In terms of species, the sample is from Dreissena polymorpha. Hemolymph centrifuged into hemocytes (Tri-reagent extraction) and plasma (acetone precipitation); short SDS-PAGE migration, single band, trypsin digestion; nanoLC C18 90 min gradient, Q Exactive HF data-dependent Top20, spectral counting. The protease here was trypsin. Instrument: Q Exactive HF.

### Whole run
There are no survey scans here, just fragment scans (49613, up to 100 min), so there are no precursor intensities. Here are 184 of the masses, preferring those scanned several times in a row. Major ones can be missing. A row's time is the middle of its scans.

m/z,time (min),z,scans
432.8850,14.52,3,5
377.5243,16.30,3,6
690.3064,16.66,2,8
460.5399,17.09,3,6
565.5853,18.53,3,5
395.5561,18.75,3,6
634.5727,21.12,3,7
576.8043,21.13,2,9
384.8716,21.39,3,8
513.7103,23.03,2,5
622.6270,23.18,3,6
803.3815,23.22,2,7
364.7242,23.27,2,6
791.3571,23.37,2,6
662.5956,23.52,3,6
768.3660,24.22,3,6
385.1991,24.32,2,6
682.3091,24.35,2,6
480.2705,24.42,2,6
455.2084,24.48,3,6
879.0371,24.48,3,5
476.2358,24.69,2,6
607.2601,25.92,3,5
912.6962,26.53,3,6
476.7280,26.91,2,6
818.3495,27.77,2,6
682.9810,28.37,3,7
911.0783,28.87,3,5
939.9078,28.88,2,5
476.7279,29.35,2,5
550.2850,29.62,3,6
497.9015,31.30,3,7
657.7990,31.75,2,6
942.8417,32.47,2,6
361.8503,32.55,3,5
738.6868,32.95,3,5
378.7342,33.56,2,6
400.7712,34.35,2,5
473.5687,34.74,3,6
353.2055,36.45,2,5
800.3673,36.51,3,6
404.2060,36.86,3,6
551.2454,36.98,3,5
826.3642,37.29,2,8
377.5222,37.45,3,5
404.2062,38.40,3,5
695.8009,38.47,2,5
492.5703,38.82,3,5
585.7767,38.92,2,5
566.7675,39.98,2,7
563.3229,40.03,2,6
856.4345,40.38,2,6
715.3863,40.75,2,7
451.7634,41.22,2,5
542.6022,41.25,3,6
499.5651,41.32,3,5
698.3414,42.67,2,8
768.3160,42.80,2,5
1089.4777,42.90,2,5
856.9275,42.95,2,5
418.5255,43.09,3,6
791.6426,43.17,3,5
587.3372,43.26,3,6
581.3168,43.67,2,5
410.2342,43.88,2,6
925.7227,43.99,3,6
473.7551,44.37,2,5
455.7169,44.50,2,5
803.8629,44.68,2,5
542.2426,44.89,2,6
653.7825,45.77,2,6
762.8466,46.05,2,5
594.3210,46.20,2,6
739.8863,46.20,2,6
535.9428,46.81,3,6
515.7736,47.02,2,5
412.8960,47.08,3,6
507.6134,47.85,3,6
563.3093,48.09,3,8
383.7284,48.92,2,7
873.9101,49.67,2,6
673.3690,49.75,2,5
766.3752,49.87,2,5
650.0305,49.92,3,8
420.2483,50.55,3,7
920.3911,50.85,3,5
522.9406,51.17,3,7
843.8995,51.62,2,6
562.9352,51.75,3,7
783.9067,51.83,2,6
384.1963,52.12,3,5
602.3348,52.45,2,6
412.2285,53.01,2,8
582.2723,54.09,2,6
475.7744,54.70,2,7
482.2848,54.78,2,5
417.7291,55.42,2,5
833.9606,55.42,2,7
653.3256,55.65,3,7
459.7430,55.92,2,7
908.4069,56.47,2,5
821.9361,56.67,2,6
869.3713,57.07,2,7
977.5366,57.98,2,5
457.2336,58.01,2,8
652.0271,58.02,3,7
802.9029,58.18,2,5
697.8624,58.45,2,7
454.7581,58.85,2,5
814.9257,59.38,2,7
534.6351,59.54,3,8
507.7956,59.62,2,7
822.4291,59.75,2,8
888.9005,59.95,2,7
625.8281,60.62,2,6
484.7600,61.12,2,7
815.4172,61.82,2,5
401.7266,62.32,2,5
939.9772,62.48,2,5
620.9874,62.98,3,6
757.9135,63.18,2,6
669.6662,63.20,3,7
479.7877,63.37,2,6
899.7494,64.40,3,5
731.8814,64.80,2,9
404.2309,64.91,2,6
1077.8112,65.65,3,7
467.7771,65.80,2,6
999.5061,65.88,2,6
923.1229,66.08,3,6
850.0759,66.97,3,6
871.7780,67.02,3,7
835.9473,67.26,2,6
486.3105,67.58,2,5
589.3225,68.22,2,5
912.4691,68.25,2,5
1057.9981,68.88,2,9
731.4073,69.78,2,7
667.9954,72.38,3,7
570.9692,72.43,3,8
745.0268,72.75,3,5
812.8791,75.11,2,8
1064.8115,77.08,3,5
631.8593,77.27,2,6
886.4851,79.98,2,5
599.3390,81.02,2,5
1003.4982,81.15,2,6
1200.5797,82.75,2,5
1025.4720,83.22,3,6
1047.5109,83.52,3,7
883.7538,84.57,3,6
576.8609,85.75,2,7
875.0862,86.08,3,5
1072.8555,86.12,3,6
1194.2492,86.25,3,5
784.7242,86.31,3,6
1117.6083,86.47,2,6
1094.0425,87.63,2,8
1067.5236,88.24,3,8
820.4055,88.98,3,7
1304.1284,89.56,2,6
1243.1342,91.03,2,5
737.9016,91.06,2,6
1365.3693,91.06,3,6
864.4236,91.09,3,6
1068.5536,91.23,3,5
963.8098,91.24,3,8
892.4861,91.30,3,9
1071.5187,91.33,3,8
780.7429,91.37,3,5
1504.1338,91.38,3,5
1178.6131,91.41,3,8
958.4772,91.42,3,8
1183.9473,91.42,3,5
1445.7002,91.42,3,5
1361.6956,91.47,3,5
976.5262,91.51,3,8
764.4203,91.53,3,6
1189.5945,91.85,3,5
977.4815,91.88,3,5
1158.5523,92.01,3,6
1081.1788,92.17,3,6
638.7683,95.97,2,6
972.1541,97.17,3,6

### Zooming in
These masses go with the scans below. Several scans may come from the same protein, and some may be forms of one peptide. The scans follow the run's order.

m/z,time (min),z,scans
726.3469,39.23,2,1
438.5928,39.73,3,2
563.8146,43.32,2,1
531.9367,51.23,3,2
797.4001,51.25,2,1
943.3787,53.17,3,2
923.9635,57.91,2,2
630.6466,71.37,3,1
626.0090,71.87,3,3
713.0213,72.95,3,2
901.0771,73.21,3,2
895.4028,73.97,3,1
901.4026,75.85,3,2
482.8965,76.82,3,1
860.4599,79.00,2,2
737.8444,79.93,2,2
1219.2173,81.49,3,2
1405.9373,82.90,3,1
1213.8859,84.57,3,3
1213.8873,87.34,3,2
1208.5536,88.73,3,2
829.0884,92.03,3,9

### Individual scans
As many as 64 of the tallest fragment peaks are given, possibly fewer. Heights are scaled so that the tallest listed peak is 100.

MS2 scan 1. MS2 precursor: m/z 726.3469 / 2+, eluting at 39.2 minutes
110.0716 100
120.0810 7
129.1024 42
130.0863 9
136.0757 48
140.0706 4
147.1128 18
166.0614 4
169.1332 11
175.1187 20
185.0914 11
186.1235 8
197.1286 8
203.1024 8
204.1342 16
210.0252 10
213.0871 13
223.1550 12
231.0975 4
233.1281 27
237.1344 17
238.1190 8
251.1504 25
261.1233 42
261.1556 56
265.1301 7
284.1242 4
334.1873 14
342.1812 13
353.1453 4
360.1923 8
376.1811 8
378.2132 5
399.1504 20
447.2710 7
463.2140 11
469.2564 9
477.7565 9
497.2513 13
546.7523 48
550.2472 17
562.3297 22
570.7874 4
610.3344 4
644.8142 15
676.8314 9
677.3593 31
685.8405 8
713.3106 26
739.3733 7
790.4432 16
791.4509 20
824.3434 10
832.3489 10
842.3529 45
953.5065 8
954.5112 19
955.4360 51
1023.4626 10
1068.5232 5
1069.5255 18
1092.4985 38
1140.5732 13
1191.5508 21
Rank 1: YPVHLEYSSDGGK
How sure: 0.99
Protein: Reelin (DPMN_131701, A0A9D4FR46)
Interpreted peaks:
y1	147.11
y2	204.13
y3	261.16
y4	376.18
y5	463.21
y6	550.25
y7	713.31
y8	842.35
y9	955.44
y10	1092.50
y10++	546.75
y12++	644.81
b2	261.12
b3	360.19
b4	497.25
b5	610.33
b6	739.37
y1-H2O	129.10
y1-NH3	130.09
y2-H2O	186.12
y8-H2O	824.34
b3-H2O	342.18
a2	233.13
a4	469.26
internal PV-CO	169.13
internal PV	197.13
internal HL-CO	223.16
internal VH	237.13
internal HL	251.15
internal PVH	334.19
internal PVHL	447.27
H immonium	110.07
Y immonium	136.08

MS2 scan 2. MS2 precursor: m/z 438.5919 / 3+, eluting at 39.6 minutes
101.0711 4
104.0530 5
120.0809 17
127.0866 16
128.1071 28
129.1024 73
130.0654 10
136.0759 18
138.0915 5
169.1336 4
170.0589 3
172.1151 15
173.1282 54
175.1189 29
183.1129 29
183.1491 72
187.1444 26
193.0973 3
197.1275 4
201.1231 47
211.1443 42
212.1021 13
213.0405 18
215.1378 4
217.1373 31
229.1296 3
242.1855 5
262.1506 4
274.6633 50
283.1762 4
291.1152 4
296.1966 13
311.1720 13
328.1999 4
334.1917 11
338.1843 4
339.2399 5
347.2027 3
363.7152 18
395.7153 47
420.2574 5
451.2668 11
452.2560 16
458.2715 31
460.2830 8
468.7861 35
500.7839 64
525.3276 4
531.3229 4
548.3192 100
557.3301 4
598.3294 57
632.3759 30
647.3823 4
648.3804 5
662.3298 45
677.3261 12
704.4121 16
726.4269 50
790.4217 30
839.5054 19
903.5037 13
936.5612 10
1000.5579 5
Rank 1: VTIPLKGM[+15.9949]PVSR
How sure: 0.99
Protein: Reelin (DPMN_131701, A0A9D4FR46)
Interpreted peaks:
y1	175.12
y2	262.15
y4	458.27
y6	662.33
y7	790.42
y7++	395.72
y8	903.50
y8++	452.26
y9	1000.56
y9++	500.78
y9+++	334.19
y10++	557.33
b2	201.12
y6-CH4SO	598.33
y7-CH4SO	726.43
y7-CH4SO++	363.72
y8-CH4SO	839.51
y8-CH4SO++	420.26
y9-CH4SO	936.56
y9-CH4SO++	468.79
y10-CH4SO++	525.33
y10-H2O++	548.32
b2-H2O	183.11
b3-H2O	296.20
a2	173.13
internal PV-CO	169.13
internal IP-CO	183.15
internal TI-CO	187.14
internal PV	197.13
internal IP	211.14
internal TI	215.14
internal LK	242.19
internal PLK	339.24
M immonium	104.05

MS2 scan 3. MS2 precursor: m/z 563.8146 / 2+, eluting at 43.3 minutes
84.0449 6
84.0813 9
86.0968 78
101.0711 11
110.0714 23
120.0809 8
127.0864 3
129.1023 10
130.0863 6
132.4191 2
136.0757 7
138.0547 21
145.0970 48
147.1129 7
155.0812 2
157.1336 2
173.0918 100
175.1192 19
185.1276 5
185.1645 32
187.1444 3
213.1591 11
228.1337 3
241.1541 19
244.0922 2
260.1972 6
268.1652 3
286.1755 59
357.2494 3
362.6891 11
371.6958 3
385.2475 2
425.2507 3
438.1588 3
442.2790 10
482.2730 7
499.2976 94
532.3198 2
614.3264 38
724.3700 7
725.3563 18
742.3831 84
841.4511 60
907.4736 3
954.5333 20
Rank 1: TALVQN[+0.9840]GPGLR
How sure: 0.99
Protein: Reelin (DPMN_131701, A0A9D4FR46)
Interpreted peaks:
y1	175.12
y4	442.28
y5	499.30
y6	614.33
y7	742.38
y7++	371.70
y8	841.45
y9	954.53
b2	173.09
b3	286.18
b4	385.25
y4-NH3	425.25
y5-NH3	482.27
y7-NH3	725.36
b2-H2O	155.08
b3-H2O	268.17
a2	145.10
a4	357.25
internal AL-CO	157.13
internal AL	185.13
internal LV-CO	185.16
internal LV	213.16
internal VQ	228.13
internal QN[+0.9840]	244.09
Q-NH3 immonium	84.04
L/I immonium	86.10
Q immonium	101.07

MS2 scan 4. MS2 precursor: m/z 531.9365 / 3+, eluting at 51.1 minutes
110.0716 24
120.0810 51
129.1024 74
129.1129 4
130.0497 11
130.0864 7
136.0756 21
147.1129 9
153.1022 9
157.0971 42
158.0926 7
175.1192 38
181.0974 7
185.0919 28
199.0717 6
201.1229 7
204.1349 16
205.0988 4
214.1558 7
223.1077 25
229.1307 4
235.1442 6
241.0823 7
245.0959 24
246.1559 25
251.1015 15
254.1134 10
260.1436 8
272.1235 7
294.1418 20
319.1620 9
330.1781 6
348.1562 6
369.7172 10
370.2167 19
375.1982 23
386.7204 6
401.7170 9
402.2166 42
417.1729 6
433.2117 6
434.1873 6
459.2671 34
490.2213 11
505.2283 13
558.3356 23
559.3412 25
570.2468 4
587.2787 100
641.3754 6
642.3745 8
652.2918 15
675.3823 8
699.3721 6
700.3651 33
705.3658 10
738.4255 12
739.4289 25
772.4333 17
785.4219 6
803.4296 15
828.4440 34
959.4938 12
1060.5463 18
Rank 1: SPSYVTMKLPDEAR
How sure: 0.99
Protein: Reelin (DPMN_131701, A0A9D4FR46)
Interpreted peaks:
y1	175.12
y2	246.16
y3	375.20
y4	490.22
y5	587.28
y5++	294.14
y6	700.37
y8	959.49
y9	1060.55
y12++	705.37
b2	185.09
b3	272.12
y1-NH3	158.09
y2-NH3	229.13
y5-NH3	570.25
b3-H2O	254.11
b4-H2O	417.17
a2	157.10
internal VT	201.12
internal SY-CO	223.11
internal SY	251.10
internal MK	260.14
internal PSY	348.16
R immonium	129.11
Y immonium	136.08

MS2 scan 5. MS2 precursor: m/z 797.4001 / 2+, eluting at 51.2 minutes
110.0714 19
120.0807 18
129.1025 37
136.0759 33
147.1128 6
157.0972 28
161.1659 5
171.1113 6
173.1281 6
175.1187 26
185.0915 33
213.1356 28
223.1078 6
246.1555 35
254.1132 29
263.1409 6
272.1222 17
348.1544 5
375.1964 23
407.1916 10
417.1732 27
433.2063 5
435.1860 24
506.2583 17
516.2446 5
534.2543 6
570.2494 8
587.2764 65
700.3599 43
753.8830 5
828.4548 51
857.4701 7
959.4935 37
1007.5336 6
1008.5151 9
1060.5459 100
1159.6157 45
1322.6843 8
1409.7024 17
Same neutral mass as scan 4, in a different charge state and at about the same time. Recurring here: scan 4's b3, y1, y2, y3, y5, y6, y8 and y9.
Rank 1: SPSYVTMKLPDEAR
How sure: 0.99
Protein: Reelin (DPMN_131701, A0A9D4FR46)
Interpreted peaks:
y1	175.12
y2	246.16
y3	375.20
y5	587.28
y6	700.36
y7	828.45
y8	959.49
y9	1060.55
y10	1159.62
y11	1322.68
y12	1409.70
y13++	753.88
b2	185.09
b3	272.12
b4	435.19
b5	534.25
y5-NH3	570.25
b3-H2O	254.11
b4-H2O	417.17
b5-H2O	516.24
a2	157.10
a4	407.19
a5	506.26
internal PSY	348.15
Y immonium	136.08

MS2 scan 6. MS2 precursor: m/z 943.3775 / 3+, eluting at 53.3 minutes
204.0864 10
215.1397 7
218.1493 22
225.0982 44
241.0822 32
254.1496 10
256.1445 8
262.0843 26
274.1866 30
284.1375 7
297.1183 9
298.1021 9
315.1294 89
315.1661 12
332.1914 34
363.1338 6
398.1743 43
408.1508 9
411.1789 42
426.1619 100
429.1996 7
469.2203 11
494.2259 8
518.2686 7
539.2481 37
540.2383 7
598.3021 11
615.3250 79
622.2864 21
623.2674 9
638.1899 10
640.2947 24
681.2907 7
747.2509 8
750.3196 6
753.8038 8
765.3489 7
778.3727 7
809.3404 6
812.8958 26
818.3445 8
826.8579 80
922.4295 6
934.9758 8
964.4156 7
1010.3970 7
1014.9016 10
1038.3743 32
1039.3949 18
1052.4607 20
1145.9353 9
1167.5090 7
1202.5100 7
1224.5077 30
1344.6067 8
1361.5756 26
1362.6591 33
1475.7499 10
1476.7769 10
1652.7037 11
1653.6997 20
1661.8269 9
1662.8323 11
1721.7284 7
Rank 1: [-17.0265]-QEGQLTC[+57.0215]TC[+57.0215]DPGHHGDNC[+57.0215]YPWNAK
How sure: 0.99
Protein: Reelin (DPMN_131701, A0A9D4FR46)
Interpreted peaks:
y2	218.15
y3	332.19
y4	518.27
y5	615.33
y6	778.37
y8	1052.46
y9	1167.51
y10	1224.51
y11	1361.58
y11++	681.29
y14	1652.70
y14++	826.86
y17++	1014.90
b2	241.08
b3	298.10
b4	426.16
b5	539.25
b6	640.29
y3-NH3	315.17
y5-NH3	598.30
y14-NH3++	818.34
b4-H2O	408.15
b6-H2O	622.29
b6-NH3	623.27
internal LT	215.14
internal PW-CO	256.14
internal TC[+57.0215]	262.08
internal PW	284.14
internal EGQ-H2O	297.12
internal EGQ	315.13
internal TC[+57.0215]T	363.13
internal PGHH	429.20
internal PWNA	469.22
y14 isotope	1653.70

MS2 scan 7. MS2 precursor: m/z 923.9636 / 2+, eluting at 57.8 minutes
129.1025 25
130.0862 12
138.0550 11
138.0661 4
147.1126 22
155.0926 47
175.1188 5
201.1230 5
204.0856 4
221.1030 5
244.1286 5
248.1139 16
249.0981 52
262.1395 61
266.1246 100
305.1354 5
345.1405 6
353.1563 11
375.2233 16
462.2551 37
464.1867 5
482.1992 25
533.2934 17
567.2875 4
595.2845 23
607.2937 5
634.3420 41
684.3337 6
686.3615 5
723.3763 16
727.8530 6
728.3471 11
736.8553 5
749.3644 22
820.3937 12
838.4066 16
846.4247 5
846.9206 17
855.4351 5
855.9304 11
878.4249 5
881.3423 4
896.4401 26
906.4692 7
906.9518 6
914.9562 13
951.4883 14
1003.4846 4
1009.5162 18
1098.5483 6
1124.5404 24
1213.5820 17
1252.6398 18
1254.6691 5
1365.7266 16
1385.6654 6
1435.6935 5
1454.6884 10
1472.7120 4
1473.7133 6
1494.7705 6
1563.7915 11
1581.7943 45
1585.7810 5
Rank 1: HQSELKDIFDTASIDK
How sure: 0.99
Protein: Reelin (DPMN_131701, A0A9D4FR46)
Interpreted peaks:
y1	147.11
y2	262.14
y3	375.22
y4	462.26
y5	533.29
y6	634.34
y7	749.36
y8	896.44
y9	1009.52
y10	1124.54
y11	1252.64
y12	1365.73
y13	1494.77
y14	1581.79
y15++	855.44
b2	266.12
b3	353.16
b4	482.20
b5	595.28
b6	723.38
b7	838.41
b8	951.49
b9	1098.55
b10	1213.58
b10++	607.29
b12	1385.67
b13	1472.71
b13++	736.86
b14	1585.78
y1-H2O	129.10
y1-NH3	130.09
y2-H2O	244.13
y8-H2O	878.42
y14-H2O	1563.79
y15-H2O++	846.42
y15-NH3++	846.92
b2-H2O	248.11
b2-NH3	249.10
b4-H2O	464.19
b7-H2O	820.39
b12-H2O++	684.33
b13-H2O	1454.69
b13-H2O++	727.85
b13-NH3++	728.35
a5	567.29
prec-H2O++	914.96
internal SI	201.12
internal QSE	345.14
b13 isotope	1473.71

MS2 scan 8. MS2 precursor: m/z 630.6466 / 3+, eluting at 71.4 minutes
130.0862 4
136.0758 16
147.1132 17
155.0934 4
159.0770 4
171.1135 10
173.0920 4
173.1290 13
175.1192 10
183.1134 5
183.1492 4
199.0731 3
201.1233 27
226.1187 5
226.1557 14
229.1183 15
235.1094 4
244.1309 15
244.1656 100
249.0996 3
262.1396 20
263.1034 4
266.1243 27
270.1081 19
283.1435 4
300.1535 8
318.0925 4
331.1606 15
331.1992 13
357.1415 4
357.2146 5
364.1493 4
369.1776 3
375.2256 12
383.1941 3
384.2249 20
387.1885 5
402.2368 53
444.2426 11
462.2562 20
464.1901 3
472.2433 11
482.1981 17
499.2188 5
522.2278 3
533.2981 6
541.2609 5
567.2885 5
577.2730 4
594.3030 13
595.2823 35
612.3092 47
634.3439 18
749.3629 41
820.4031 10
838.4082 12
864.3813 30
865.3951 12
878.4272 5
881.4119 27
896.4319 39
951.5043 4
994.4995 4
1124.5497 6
Rank 1: unknown

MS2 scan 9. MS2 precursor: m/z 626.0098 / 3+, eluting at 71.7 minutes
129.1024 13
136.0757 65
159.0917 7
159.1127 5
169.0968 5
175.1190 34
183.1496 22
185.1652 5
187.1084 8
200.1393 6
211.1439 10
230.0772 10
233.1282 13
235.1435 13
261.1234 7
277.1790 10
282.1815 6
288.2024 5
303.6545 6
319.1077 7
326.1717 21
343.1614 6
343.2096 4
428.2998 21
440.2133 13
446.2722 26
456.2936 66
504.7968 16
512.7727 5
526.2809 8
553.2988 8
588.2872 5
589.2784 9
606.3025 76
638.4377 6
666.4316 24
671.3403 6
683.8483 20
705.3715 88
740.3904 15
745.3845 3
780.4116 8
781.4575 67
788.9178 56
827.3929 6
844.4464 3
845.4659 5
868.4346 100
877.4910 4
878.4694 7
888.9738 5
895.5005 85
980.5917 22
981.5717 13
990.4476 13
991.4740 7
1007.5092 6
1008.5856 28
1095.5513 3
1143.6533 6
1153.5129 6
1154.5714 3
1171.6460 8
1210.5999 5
Rank 1: RVSIPLDNLYVC[+57.0215]GTLR
How sure: 0.99
Protein: Reelin (DPMN_131701, A0A9D4FR46)
Interpreted peaks:
y1	175.12
y2	288.20
y4	446.27
y5	606.30
y5++	303.65
y6	705.37
y7	868.43
y10	1210.60
b3	343.21
b4	456.29
b5++	277.18
b6	666.43
b7	781.46
b8	895.50
b9	1008.59
b9++	504.80
b10	1171.65
y5-H2O	588.29
y5-NH3	589.28
b8-H2O	877.49
b8-NH3	878.47
a4	428.30
a6	638.44
a9	980.59
a10	1143.65
internal VS-CO	159.11
internal VS-H2O	169.10
internal IP-CO	183.15
internal VS	187.11
internal IP	211.14
internal DN	230.08
internal C[+57.0215]GT	319.11
internal PLD	326.17
internal LDN	343.16
internal PLDN	440.21
internal PLDNL	553.30
Y immonium	136.08

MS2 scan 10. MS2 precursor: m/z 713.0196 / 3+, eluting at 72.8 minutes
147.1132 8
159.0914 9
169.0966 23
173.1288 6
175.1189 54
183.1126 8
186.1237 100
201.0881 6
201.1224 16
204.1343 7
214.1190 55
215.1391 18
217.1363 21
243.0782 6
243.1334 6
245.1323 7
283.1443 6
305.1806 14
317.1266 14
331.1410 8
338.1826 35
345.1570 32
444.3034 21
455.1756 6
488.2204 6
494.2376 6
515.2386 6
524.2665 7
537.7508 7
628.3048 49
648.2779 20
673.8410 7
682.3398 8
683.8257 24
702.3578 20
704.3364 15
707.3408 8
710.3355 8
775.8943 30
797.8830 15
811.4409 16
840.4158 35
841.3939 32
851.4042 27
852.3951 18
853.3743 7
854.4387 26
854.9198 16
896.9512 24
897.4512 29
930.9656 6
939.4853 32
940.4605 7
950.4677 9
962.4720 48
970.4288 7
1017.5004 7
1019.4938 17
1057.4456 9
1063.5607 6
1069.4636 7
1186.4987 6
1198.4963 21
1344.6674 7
Rank 1: VC[+57.0215]GLLLDGHSLVFQNTGER with a sodium ion in place of a proton (+21.982 Da) (unlocalised)
How sure: 0.90
Protein: Reelin (DPMN_131701, A0A9D4FR46)
Interpreted peaks:
y1	175.12
y6	704.34
y7	851.40
y8	950.47
y9	1063.56
y12	1344.67
y14++	797.88
y15++	854.44
y17++	939.49
y18++	1019.49
b3	317.13
b9++	494.24
b10++	537.75
y17-NH3++	930.97
prec-NH3+++	707.34
internal C[+57.0215]GL	331.14
internal HSL	338.18

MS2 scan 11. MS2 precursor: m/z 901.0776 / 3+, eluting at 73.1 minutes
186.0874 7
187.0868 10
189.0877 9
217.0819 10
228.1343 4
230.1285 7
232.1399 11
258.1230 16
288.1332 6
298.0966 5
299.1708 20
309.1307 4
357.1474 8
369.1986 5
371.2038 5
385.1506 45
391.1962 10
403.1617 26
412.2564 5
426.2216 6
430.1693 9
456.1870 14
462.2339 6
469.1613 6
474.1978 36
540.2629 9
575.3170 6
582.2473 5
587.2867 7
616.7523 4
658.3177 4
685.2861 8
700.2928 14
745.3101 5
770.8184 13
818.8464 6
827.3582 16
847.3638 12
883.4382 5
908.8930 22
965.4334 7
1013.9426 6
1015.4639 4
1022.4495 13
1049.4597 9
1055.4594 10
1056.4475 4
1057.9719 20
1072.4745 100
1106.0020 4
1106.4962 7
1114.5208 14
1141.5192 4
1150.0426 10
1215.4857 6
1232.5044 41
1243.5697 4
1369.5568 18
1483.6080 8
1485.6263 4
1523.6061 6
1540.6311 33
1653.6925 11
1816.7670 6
Rank 1: DTWALANLYIGNHC[+57.0215]PQFC[+57.0215]NGHGR
How sure: 0.99
Protein: Reelin (DPMN_131701, A0A9D4FR46)
Interpreted peaks:
y2	232.14
y3	369.20
y4	426.22
y5	540.26
y6	700.29
y7	847.36
y9	1072.47
y10	1232.50
y10++	616.75
y11	1369.56
y11++	685.29
y12	1483.61
y13	1540.63
y13++	770.82
y14	1653.69
y14++	827.36
y15	1816.77
y15++	908.89
y16++	965.43
y17++	1022.45
y18++	1057.97
y19++	1114.52
y20++	1150.04
b2	217.08
b3	403.16
b4	474.20
b5	587.29
b6	658.32
y9-NH3	1055.46
y10-NH3	1215.49
y13-NH3	1523.61
y14-NH3++	818.85
y17-NH3++	1013.94
y18-NH3++	1049.46
y19-NH3++	1106.00
y20-NH3++	1141.52
b3-H2O	385.15
b4-H2O	456.19
a2	189.09
internal AN	186.09
internal NL	228.13
internal WA-CO	230.13
internal WA	258.12
internal TW	288.13
internal HC[+57.0215]	298.10
internal LAN	299.17
internal GNH	309.13
internal NLY	391.20
internal LANL	412.26
internal ANLY	462.23
internal GNHC[+57.0215]	469.16
y19-NH3++ isotope	1106.50

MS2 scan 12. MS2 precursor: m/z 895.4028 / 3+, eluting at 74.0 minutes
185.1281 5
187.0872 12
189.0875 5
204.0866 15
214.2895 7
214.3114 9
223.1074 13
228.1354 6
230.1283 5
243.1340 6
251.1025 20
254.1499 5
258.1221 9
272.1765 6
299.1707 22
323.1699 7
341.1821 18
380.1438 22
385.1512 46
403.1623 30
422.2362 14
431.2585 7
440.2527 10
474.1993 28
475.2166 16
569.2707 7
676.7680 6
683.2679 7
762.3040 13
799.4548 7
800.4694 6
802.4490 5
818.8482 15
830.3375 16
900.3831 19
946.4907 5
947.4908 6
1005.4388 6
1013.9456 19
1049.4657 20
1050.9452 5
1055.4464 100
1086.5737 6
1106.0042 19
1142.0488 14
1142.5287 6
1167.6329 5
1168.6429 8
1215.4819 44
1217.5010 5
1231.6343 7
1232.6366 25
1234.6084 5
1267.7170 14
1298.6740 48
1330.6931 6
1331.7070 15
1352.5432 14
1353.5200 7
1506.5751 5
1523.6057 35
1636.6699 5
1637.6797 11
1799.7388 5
Relative to scan 11, the neutral mass is about 17.02 Da lighter. Shared peaks include that scan's b3 and b4. Shifted by that mass: scan 11's y6 to 683.27, y7 to 830.34, y9 to 1055.45, y10 to 1215.48, y11 to 1352.54.
Rank 1: DTWALANLYIGNHC[+57.0215]PQFC[+57.0215]N[-17.0265]GHGR
How sure: 0.70
Other candidates: other (0.30)
Protein: Reelin (DPMN_131701, A0A9D4FR46), if the peptide is right
Interpreted peaks:
y6	683.27
y7	830.34
y9	1055.45
y10	1215.48
y11	1352.54
y11++	676.77
y13	1523.61
y13++	762.30
y14	1636.67
y14++	818.85
y15	1799.74
y15++	900.38
y17++	1013.95
y18++	1049.47
y19++	1106.00
b3	403.16
b4	474.20
y13-NH3	1506.58
y17-NH3++	1005.44
b3-H2O	385.15
b5-H2O	569.27
a2	189.09
internal AL	185.13
internal NL	228.14
internal WA-CO	230.13
internal WA	258.12
internal LAN	299.17

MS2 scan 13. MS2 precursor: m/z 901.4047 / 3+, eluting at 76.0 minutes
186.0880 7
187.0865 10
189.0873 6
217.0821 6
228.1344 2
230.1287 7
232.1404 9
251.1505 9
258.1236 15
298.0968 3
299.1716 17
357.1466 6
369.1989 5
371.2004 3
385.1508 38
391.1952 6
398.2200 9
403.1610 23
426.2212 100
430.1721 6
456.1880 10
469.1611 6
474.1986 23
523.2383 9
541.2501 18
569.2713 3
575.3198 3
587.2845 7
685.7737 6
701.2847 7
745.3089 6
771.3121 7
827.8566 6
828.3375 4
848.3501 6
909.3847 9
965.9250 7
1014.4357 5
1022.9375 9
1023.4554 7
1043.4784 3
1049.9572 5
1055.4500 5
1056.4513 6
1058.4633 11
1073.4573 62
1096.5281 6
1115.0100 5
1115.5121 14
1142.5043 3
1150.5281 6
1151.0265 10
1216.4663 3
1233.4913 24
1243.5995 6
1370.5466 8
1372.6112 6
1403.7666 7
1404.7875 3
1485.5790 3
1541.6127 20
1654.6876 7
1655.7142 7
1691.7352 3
Compared with scan 11, the neutral mass is about 0.98 Da heavier. Shared peaks include that scan's b2, b3, b4, b5, y2, y3 and y4. Shifted by that mass: that scan's y5 to 541.25, y6 to 701.28, y7 to 848.35, y9 to 1073.46, y10 to 1233.49.
Rank 1: DTWALANLYIGNHC[+57.0215]PQFC[+57.0215]N[+0.9840]GHGR
How sure: 0.99
Protein: Reelin (DPMN_131701, A0A9D4FR46)
Interpreted peaks:
y2	232.14
y3	369.20
y4	426.22
y5	541.25
y6	701.28
y7	848.35
y9	1073.46
y10	1233.49
y11	1370.55
y11++	685.77
y13	1541.61
y13++	771.31
y14	1654.69
y14++	827.86
y15++	909.38
y16++	965.93
y17++	1022.94
y18++	1058.46
y19++	1115.01
y20++	1150.53
b2	217.08
b3	403.16
b4	474.20
b5	587.28
y10-NH3	1216.47
y17-NH3++	1014.44
y18-NH3++	1049.96
b3-H2O	385.15
b4-H2O	456.19
b5-H2O	569.27
a2	189.09
internal AN	186.09
internal NL	228.13
internal WA-CO	230.13
internal WA	258.12
internal HC[+57.0215]	298.10
internal LAN	299.17
internal NLY	391.20
internal GNHC[+57.0215]	469.16
y19++ isotope	1115.51
y20++ isotope	1151.03

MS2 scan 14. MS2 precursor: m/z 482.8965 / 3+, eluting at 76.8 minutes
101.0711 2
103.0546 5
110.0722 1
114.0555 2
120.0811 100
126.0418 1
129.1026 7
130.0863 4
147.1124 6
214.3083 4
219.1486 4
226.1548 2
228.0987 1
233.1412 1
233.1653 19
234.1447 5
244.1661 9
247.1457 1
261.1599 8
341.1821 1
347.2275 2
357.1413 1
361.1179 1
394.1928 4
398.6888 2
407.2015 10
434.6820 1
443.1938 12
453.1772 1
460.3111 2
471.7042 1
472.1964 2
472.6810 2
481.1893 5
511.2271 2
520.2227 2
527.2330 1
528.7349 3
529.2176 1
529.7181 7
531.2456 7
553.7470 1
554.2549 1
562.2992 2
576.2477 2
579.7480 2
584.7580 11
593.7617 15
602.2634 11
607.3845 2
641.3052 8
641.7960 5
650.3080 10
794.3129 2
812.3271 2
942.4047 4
Rank 1: FLFVQPDGFNPK with a calcium ion in place of two protons (+37.947 Da) (unlocalised)
How sure: 0.90
Protein: Reelin (DPMN_131701, A0A9D4FR46)
Interpreted peaks:
y1	147.11
y2	244.17
y5	562.30
y7	812.33
y10++	593.76
y11++	650.31
b2	261.16
b8	942.40
y1-H2O	129.10
y1-NH3	130.09
y2-H2O	226.15
y3-NH3	341.18
y7-H2O	794.31
y9-H2O++	511.23
y10-H2O++	584.76
y11-H2O++	641.31
y11-NH3++	641.80
a2	233.17
internal FV-CO	219.15
internal FV	247.15
Q immonium	101.07
F immonium	120.08

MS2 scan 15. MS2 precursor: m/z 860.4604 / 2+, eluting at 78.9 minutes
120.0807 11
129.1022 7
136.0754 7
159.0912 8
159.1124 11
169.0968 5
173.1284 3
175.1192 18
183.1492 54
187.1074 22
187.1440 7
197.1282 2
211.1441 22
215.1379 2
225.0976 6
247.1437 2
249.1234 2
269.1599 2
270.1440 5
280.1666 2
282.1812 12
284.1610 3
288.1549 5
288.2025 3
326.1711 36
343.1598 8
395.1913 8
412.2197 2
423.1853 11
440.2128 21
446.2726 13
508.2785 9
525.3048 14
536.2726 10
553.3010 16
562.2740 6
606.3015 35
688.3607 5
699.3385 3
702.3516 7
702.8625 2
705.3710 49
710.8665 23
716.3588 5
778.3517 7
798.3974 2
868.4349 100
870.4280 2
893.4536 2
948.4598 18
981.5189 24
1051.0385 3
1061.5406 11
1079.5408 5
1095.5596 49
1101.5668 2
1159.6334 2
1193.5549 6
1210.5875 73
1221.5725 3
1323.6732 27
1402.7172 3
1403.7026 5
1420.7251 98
Relative to scan 9, the neutral mass is about 156.10 Da lighter. The peaks in common include scan 9's y1, y2, y4, y5, y6, y7 and y10. Moved by the same mass: that scan's b3 to 187.11 (b2 here).
Rank 1: VSIPLDNLYVC[+57.0215]GTLR
How sure: 0.99
Protein: Reelin (DPMN_131701, A0A9D4FR46)
Interpreted peaks:
y1	175.12
y2	288.20
y4	446.27
y5	606.30
y6	705.37
y7	868.43
y8	981.52
y9	1095.56
y10	1210.59
y11	1323.67
y12	1420.73
y12++	710.87
b2	187.11
y10-NH3	1193.55
y12-H2O	1402.72
y12-NH3	1403.70
y12-NH3++	702.35
b2-H2O	169.10
b3-H2O	282.18
a2	159.11
internal IP-CO	183.15
internal TL-CO	187.14
internal TL-H2O	197.13
internal IP	211.14
internal TL	215.14
internal PLD	326.17
internal LDN	343.16
internal PLDN	440.21
internal PLDNL	553.30
internal PLDNLY	716.36
Y immonium	136.08

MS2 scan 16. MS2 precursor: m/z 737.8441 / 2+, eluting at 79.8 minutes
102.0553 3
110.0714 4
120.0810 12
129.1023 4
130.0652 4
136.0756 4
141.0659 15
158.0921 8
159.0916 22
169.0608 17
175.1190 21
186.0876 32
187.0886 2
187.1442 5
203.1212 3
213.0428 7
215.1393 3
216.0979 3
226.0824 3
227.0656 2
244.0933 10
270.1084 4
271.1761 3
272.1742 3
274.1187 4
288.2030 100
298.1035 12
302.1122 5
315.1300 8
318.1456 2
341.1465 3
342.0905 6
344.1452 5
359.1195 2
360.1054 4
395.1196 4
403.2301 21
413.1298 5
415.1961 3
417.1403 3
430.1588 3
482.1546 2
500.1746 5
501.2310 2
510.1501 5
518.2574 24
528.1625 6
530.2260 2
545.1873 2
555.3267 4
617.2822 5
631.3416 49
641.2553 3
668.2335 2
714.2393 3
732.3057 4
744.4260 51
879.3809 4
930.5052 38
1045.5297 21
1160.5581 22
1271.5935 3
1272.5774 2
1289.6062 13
Rank 1: ANEDDWLIDDLR
How sure: 0.99
Protein: Reelin (DPMN_131701, A0A9D4FR46)
Interpreted peaks:
y1	175.12
y2	288.20
y3	403.23
y4	518.26
y5	631.34
y6	744.43
y7	930.51
y8	1045.53
y9	1160.56
y10	1289.61
b2	186.09
b3	315.13
b4	430.16
b5	545.19
y2-NH3	271.18
y4-NH3	501.23
y10-H2O	1271.59
y10-NH3	1272.58
b2-NH3	169.06
b3-NH3	298.10
b4-NH3	413.13
b5-NH3	528.16
b6-NH3	714.24
a2	158.09
internal NE-CO	216.10
internal NE-H2O	226.08
internal NE	244.09
internal DW-CO	274.12
internal DW	302.11
internal EDD-H2O	342.09
internal IDD	344.15
internal NED	359.12
internal EDD	360.11
internal DWL	415.20
internal DDW	417.14
internal DDWL	530.23
E immonium	102.06
W immonium	159.09
b2 isotope	187.09

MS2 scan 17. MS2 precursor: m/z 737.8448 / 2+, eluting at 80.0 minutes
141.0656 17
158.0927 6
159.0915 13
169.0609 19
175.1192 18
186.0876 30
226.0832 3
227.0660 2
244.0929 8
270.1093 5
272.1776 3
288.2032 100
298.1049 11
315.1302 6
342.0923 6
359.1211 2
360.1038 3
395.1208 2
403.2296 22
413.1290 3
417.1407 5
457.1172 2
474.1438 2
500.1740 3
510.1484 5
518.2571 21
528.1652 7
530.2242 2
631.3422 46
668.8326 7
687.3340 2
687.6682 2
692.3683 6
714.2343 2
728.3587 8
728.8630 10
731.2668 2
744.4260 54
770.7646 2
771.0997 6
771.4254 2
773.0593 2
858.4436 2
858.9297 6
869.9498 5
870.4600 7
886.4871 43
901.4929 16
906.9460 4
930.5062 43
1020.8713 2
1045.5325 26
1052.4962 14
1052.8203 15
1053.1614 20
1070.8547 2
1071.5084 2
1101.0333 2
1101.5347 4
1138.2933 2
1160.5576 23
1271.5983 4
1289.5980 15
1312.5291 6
Same precursor as scan 16 and at about the same time. The peaks in common include that scan's y3, y4, y5, y6, y7, y8, y9 and y10.
Rank 1: ANEDDWLIDDLR
How sure: 0.99
Protein: Reelin (DPMN_131701, A0A9D4FR46)
Interpreted peaks:
y1	175.12
y2	288.20
y3	403.23
y4	518.26
y5	631.34
y6	744.43
y7	930.51
y8	1045.53
y9	1160.56
y10	1289.60
b2	186.09
b3	315.13
b6	731.27
y10-H2O	1271.60
b2-NH3	169.06
b3-NH3	298.10
b4-NH3	413.13
b6-NH3	714.23
a2	158.09
internal NE-H2O	226.08
internal NE	244.09
internal EDD-H2O	342.09
internal NED	359.12
internal EDD	360.10
internal DDW	417.14
internal NEDD	474.14
internal DDWL	530.22
W immonium	159.09

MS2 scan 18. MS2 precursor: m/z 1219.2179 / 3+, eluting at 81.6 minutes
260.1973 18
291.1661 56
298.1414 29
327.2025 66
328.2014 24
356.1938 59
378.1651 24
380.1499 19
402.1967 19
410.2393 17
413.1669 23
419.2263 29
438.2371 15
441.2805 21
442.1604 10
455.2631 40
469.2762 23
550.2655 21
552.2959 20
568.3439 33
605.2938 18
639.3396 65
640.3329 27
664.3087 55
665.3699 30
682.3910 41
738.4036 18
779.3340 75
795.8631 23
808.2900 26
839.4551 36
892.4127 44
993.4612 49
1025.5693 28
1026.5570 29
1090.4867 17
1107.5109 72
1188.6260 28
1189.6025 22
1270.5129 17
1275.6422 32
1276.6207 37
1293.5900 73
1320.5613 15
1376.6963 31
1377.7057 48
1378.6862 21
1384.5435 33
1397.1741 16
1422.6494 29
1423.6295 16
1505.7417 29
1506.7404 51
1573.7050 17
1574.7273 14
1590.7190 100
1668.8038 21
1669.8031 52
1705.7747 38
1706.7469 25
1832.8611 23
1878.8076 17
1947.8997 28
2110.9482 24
Rank 1: IGGQIVNPDVM[+15.9949]M[+15.9949]SDFSGGIDPAEWNTLDNMQSGK
How sure: 0.90
Protein: Reelin (DPMN_131701, A0A9D4FR46)
Interpreted peaks:
y3	291.17
y4	419.23
y5	550.27
y6	664.31
y7	779.33
y8	892.41
y9	993.46
y10	1107.51
y11	1293.59
y12	1422.65
y14	1590.72
y14++	795.86
b4	356.19
b5	469.28
b6	568.34
b7	682.39
y4-NH3	402.20
y10-NH3	1090.49
y14-NH3	1573.71
b7-NH3	665.37
b16-NH3	1706.75
a5	441.28
internal PAE	298.14
internal DPAE	413.17
internal QIVN	455.26
Looks chimeric with: VQVYDYYETSYSVTVSYEIK, charge 2, m/z 1218.58; its peaks: y2 260.20, b3 327.20, b5 605.29, y5 639.34, y6 738.40, y7 839.46, y11 1275.64, y12 1376.70, y13 1505.74, y14 1668.80

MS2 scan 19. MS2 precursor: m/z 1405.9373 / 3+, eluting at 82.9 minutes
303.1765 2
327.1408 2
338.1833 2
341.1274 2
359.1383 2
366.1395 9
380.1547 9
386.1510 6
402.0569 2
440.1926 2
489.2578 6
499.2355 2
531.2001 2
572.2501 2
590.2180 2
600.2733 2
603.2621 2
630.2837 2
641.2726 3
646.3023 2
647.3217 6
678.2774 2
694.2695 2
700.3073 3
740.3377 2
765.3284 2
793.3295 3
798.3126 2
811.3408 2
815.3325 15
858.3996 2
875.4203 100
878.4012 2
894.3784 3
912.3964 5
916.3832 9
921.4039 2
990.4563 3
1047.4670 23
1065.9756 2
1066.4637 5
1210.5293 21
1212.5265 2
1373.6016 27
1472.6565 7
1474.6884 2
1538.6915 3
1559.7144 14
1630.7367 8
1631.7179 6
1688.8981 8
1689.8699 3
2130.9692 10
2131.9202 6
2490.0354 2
Rank 1: GM[+15.9949]SWAYVTPQC[+57.0215]LSNDPTC[+57.0215]PGGASMASVYYGDPMGTWQR with an M+1 precursor
How sure: 0.75
Other candidates: GMSW[+15.9949]AYVTPQC[+57.0215]LSNDPTC[+57.0215]PGGASMASVYYGDPMGTWQR with an M+1 precursor (0.10); other (0.15)
Localization is not certain.
Protein: Reelin (DPMN_131701, A0A9D4FR46)
Interpreted peaks for the first candidate:
y2	303.18
y3	489.26
y5	647.32
y7	875.42
y8	990.46
y9	1047.47
y10	1210.53
y11	1373.60
y12	1472.66
y13	1559.71
y14	1630.74
y20	2130.97
y20++	1065.98
b7	811.34
b8	912.40
y7-NH3	858.40
y16-NH3++	916.38
b5-H2O	531.20
b6-H2O	694.27
b7-H2O	793.33
b8-H2O	894.38
internal PTC[+57.0215]-H2O	341.13
internal PTC[+57.0215]	359.14
internal PQC[+57.0215]	386.15
internal PQC[+57.0215]L	499.24
internal PQC[+57.0215]LSN	700.31

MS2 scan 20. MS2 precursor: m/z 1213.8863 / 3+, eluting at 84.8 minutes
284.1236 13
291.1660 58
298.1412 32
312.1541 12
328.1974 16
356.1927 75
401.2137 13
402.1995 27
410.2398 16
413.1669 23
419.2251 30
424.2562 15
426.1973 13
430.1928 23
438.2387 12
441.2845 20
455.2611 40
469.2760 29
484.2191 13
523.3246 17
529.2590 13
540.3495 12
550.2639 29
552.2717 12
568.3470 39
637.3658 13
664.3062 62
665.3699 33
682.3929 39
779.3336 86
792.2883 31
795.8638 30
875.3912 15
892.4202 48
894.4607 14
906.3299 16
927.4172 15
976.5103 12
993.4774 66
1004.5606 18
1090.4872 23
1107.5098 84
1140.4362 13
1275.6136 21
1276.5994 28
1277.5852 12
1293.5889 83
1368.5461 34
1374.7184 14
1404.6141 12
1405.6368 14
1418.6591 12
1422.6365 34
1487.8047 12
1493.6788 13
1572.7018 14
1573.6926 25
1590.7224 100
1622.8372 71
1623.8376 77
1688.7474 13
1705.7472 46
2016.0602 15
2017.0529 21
Against scan 18, this peptide measures about 15.99 Da lighter. Shared peaks include that scan's y7, y8, y9, y10, y11, y12, y14 and y14++.
Rank 1: IGGQIVNPDVMM[+15.9949]SDFSGGIDPAEWNTLDNMQSGK
How sure: 0.55
Other candidates: IGGQIVNPDVM[+15.9949]MSDFSGGIDPAEWNTLDNMQSGK (0.45)
Localization is not certain.
Protein: Reelin (DPMN_131701, A0A9D4FR46)
Interpreted peaks for the first candidate:
y3	291.17
y4	419.23
y5	550.26
y6	664.31
y7	779.33
y8	892.42
y9	993.48
y10	1107.51
y11	1293.59
y12	1422.64
y13	1493.68
y14	1590.72
y14++	795.86
y15	1705.75
b4	356.19
b5	469.28
b6	568.35
b7	682.39
b9	894.46
y4-H2O	401.21
y4-NH3	402.20
y8-NH3	875.39
y10-NH3	1090.49
y12-H2O	1404.61
y14-H2O	1572.70
y14-NH3	1573.69
b10-NH3	976.51
a4	328.20
a5	441.28
a6	540.35
internal DPA	284.12
internal PAE	298.14
internal PDV	312.15
internal DPAE	413.17
internal IVNP	424.26
internal VNPD	426.20
internal QIVN	455.26
internal PAEW	484.22

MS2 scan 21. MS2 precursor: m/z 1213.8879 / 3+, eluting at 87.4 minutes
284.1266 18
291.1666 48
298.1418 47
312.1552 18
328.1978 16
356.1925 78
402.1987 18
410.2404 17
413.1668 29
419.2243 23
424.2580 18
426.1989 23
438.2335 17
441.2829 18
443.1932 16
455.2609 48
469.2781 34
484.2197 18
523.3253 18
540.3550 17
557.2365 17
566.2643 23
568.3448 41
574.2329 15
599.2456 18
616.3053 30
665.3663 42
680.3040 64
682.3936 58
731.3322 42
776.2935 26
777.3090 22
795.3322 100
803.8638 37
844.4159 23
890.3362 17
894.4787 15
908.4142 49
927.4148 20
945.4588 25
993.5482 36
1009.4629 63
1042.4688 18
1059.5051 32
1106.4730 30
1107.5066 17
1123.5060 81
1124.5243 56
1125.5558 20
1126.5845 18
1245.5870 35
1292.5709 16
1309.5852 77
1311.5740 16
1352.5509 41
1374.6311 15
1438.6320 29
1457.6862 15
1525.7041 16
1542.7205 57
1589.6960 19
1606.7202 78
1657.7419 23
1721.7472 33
Against scan 18, this peptide measures about 15.99 Da lighter. Recurring here: that scan's b4, b5, b6, b7, y3 and y4.
Rank 1: IGGQIVNPDVMMSDFSGGIDPAEWNTLDNM[+15.9949]QSGK
How sure: 0.99
Protein: Reelin (DPMN_131701, A0A9D4FR46)
Interpreted peaks:
y3	291.17
y4	419.22
y5	566.26
y6	680.30
y7	795.33
y8	908.41
y9	1009.46
y10	1123.51
y11	1309.59
y12	1438.63
y14	1606.72
y14++	803.86
y15	1721.75
b4	356.19
b5	469.28
b6	568.34
b7	682.39
b9	894.48
b10	993.55
b14	1457.69
y4-NH3	402.20
y6-CH4SO	616.31
y7-CH4SO	731.33
y8-CH4SO	844.42
y10-CH4SO	1059.51
y10-NH3	1106.47
y11-CH4SO	1245.59
y11-NH3	1292.57
y12-CH4SO	1374.63
y14-CH4SO	1542.72
y14-NH3	1589.70
y15-CH4SO	1657.74
b7-NH3	665.37
a4	328.20
a5	441.28
a6	540.36
internal DPA	284.13
internal PAE	298.14
internal PDV	312.16
internal DPAE	413.17
internal IVNP	424.26
internal VNPD	426.20
internal PDVM	443.19
internal QIVN	455.26
internal PAEW	484.22

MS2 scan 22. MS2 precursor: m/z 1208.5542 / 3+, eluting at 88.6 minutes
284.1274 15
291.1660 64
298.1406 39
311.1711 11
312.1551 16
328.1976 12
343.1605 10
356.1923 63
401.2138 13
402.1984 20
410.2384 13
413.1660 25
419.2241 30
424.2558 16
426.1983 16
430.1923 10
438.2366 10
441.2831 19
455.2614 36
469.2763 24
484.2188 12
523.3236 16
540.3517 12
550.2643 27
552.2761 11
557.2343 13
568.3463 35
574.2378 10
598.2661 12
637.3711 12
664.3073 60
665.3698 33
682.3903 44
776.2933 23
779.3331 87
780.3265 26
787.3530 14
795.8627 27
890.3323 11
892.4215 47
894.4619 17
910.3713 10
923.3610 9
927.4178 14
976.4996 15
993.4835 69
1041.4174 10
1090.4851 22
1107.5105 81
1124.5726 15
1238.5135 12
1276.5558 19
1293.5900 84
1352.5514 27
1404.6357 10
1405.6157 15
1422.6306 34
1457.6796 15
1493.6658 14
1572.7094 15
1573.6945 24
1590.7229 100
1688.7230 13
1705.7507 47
Against scan 21, the neutral mass is about 16.00 Da lighter. The peaks in common include scan 21's b4, b5, b6, b7, b9, b14, y3 and y4. Shifted by that mass: scan 21's y5 to 550.26, y6 to 664.31, y7 to 779.33, y8 to 892.42, y10 to 1107.51.
Rank 1: IGGQIVNPDVMMSDFSGGIDPAEWNTLDNMQSGK
How sure: 0.99
Protein: Reelin (DPMN_131701, A0A9D4FR46)
Interpreted peaks:
y3	291.17
y4	419.22
y5	550.26
y6	664.31
y7	779.33
y8	892.42
y10	1107.51
y11	1293.59
y12	1422.63
y13	1493.67
y14	1590.72
y14++	795.86
y15	1705.75
b4	356.19
b5	469.28
b6	568.35
b7	682.39
b9	894.46
b11	1124.57
b14	1457.68
y4-H2O	401.21
y4-NH3	402.20
y10-NH3	1090.49
y11-NH3	1276.56
y12-NH3	1405.62
y14-H2O	1572.71
y14-NH3	1573.69
y14-NH3++	787.35
y15-NH3	1688.72
b10-NH3	976.50
a4	328.20
a5	441.28
a6	540.35
internal PAE	298.14
internal VNP	311.17
internal PDV	312.16
internal LDN	343.16
internal DPAE	413.17
internal IVNP	424.26
internal VNPD	426.20
internal QIVN	455.26
internal PAEW	484.22
internal PDVMM	574.24

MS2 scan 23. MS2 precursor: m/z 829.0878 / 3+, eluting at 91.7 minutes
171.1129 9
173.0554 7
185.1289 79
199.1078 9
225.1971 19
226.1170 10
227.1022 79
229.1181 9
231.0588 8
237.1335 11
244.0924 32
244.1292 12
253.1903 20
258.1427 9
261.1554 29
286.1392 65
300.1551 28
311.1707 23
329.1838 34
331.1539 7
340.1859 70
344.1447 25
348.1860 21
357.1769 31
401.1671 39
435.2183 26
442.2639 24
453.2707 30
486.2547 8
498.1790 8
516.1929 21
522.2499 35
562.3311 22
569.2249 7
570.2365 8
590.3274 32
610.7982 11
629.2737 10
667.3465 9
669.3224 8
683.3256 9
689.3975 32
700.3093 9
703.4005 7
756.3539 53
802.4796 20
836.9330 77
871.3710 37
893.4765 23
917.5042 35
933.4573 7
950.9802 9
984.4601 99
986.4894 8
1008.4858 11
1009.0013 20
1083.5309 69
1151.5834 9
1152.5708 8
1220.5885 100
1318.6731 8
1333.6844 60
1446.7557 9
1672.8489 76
Rank 1: LADGLDDLPEILHVLDSFSSSNK
How sure: 0.99
Protein: Reelin (DPMN_131701, A0A9D4FR46)
Interpreted peaks:
y2	261.16
y3	348.19
y4	435.22
y5	522.25
y6	669.32
y7	756.35
y8	871.37
y9	984.46
y10	1083.53
y11	1220.59
y11++	610.80
y12	1333.68
y12++	667.35
y13	1446.76
y15	1672.85
y15++	836.93
y16++	893.48
y17++	950.98
y18++	1008.49
b2	185.13
b3	300.16
b4	357.18
b7	700.31
b11	1152.57
y2-NH3	244.13
a4	329.18
internal GL	171.11
internal DG	173.06
internal PE-CO	199.11
internal PE	227.10
internal LD	229.12
internal DD	231.06
internal HV	237.13
internal ADG	244.09
internal DGL	286.14
internal LPE	340.19
internal LDD	344.14
internal DGLD	401.17
internal LPEI	453.27
internal PEILH	590.33
internal PEILHV	689.40

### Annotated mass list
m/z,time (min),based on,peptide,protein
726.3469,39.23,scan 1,YPVHLEYSSDGGK,Reelin (A0A9D4FR46)
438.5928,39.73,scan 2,VTIPLKGM[+15.9949]PVSR,Reelin (A0A9D4FR46)
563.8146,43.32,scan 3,TALVQN[+0.9840]GPGLR,Reelin (A0A9D4FR46)
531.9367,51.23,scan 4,SPSYVTMKLPDEAR,Reelin (A0A9D4FR46)
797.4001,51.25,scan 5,SPSYVTMKLPDEAR,Reelin (A0A9D4FR46)
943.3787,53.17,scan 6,[-17.0265]-QEGQLTC[+57.0215]TC[+57.0215]DPGHHGDNC[+57.0215]YPWNAK,Reelin (A0A9D4FR46)
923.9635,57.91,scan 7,HQSELKDIFDTASIDK,Reelin (A0A9D4FR46)
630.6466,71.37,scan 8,not assigned,-
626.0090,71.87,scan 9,RVSIPLDNLYVC[+57.0215]GTLR,Reelin (A0A9D4FR46)
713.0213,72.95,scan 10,"VC[+57.0215]GLLLDGHSLVFQNTGER, carrying a sodium ion in place of a proton (+21.982 Da) at an undetermined site",Reelin (A0A9D4FR46)
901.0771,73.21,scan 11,DTWALANLYIGNHC[+57.0215]PQFC[+57.0215]NGHGR,Reelin (A0A9D4FR46)
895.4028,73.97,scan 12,DTWALANLYIGNHC[+57.0215]PQFC[+57.0215]N[-17.0265]GHGR (uncertain),"Reelin (A0A9D4FR46), if the peptide is right"
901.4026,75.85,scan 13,DTWALANLYIGNHC[+57.0215]PQFC[+57.0215]N[+0.9840]GHGR,Reelin (A0A9D4FR46)
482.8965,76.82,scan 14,"FLFVQPDGFNPK, carrying a calcium ion in place of two protons (+37.947 Da) at an undetermined site",Reelin (A0A9D4FR46)
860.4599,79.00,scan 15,VSIPLDNLYVC[+57.0215]GTLR,Reelin (A0A9D4FR46)
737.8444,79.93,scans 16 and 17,ANEDDWLIDDLR,Reelin (A0A9D4FR46)
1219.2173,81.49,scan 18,IGGQIVNPDVM[+15.9949]M[+15.9949]SDFSGGIDPAEWNTLDNMQSGK,Reelin (A0A9D4FR46)
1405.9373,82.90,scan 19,GM[+15.9949]SWAYVTPQC[+57.0215]LSNDPTC[+57.0215]PGGASMASVYYGDPMGTWQR with an M+1 precursor (site uncertain),Reelin (A0A9D4FR46)
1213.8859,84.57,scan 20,IGGQIVNPDVMM[+15.9949]SDFSGGIDPAEWNTLDNMQSGK (site uncertain),Reelin (A0A9D4FR46)
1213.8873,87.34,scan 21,IGGQIVNPDVMMSDFSGGIDPAEWNTLDNM[+15.9949]QSGK,Reelin (A0A9D4FR46)
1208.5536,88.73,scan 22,IGGQIVNPDVMMSDFSGGIDPAEWNTLDNMQSGK,Reelin (A0A9D4FR46)
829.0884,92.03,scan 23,LADGLDDLPEILHVLDSFSSSNK,Reelin (A0A9D4FR46)

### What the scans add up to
- Scans 1, 2, 3, 4, 5, 6, 7, 9, 10, 11, 13, 14, 15, 16, 17, 18, 19, 20, 21, 22 and 23: 15 peptides of Reelin (DPMN_131701, A0A9D4FR46). These scans cover residues 841-853, 890-905, 976-998, 1016-1034, 1281-1315, 1441-1454, 1470-1515, 1576-1625, 1701-1740 and 1762-1772 of its 2271 residues. Scan 12 may belong here too.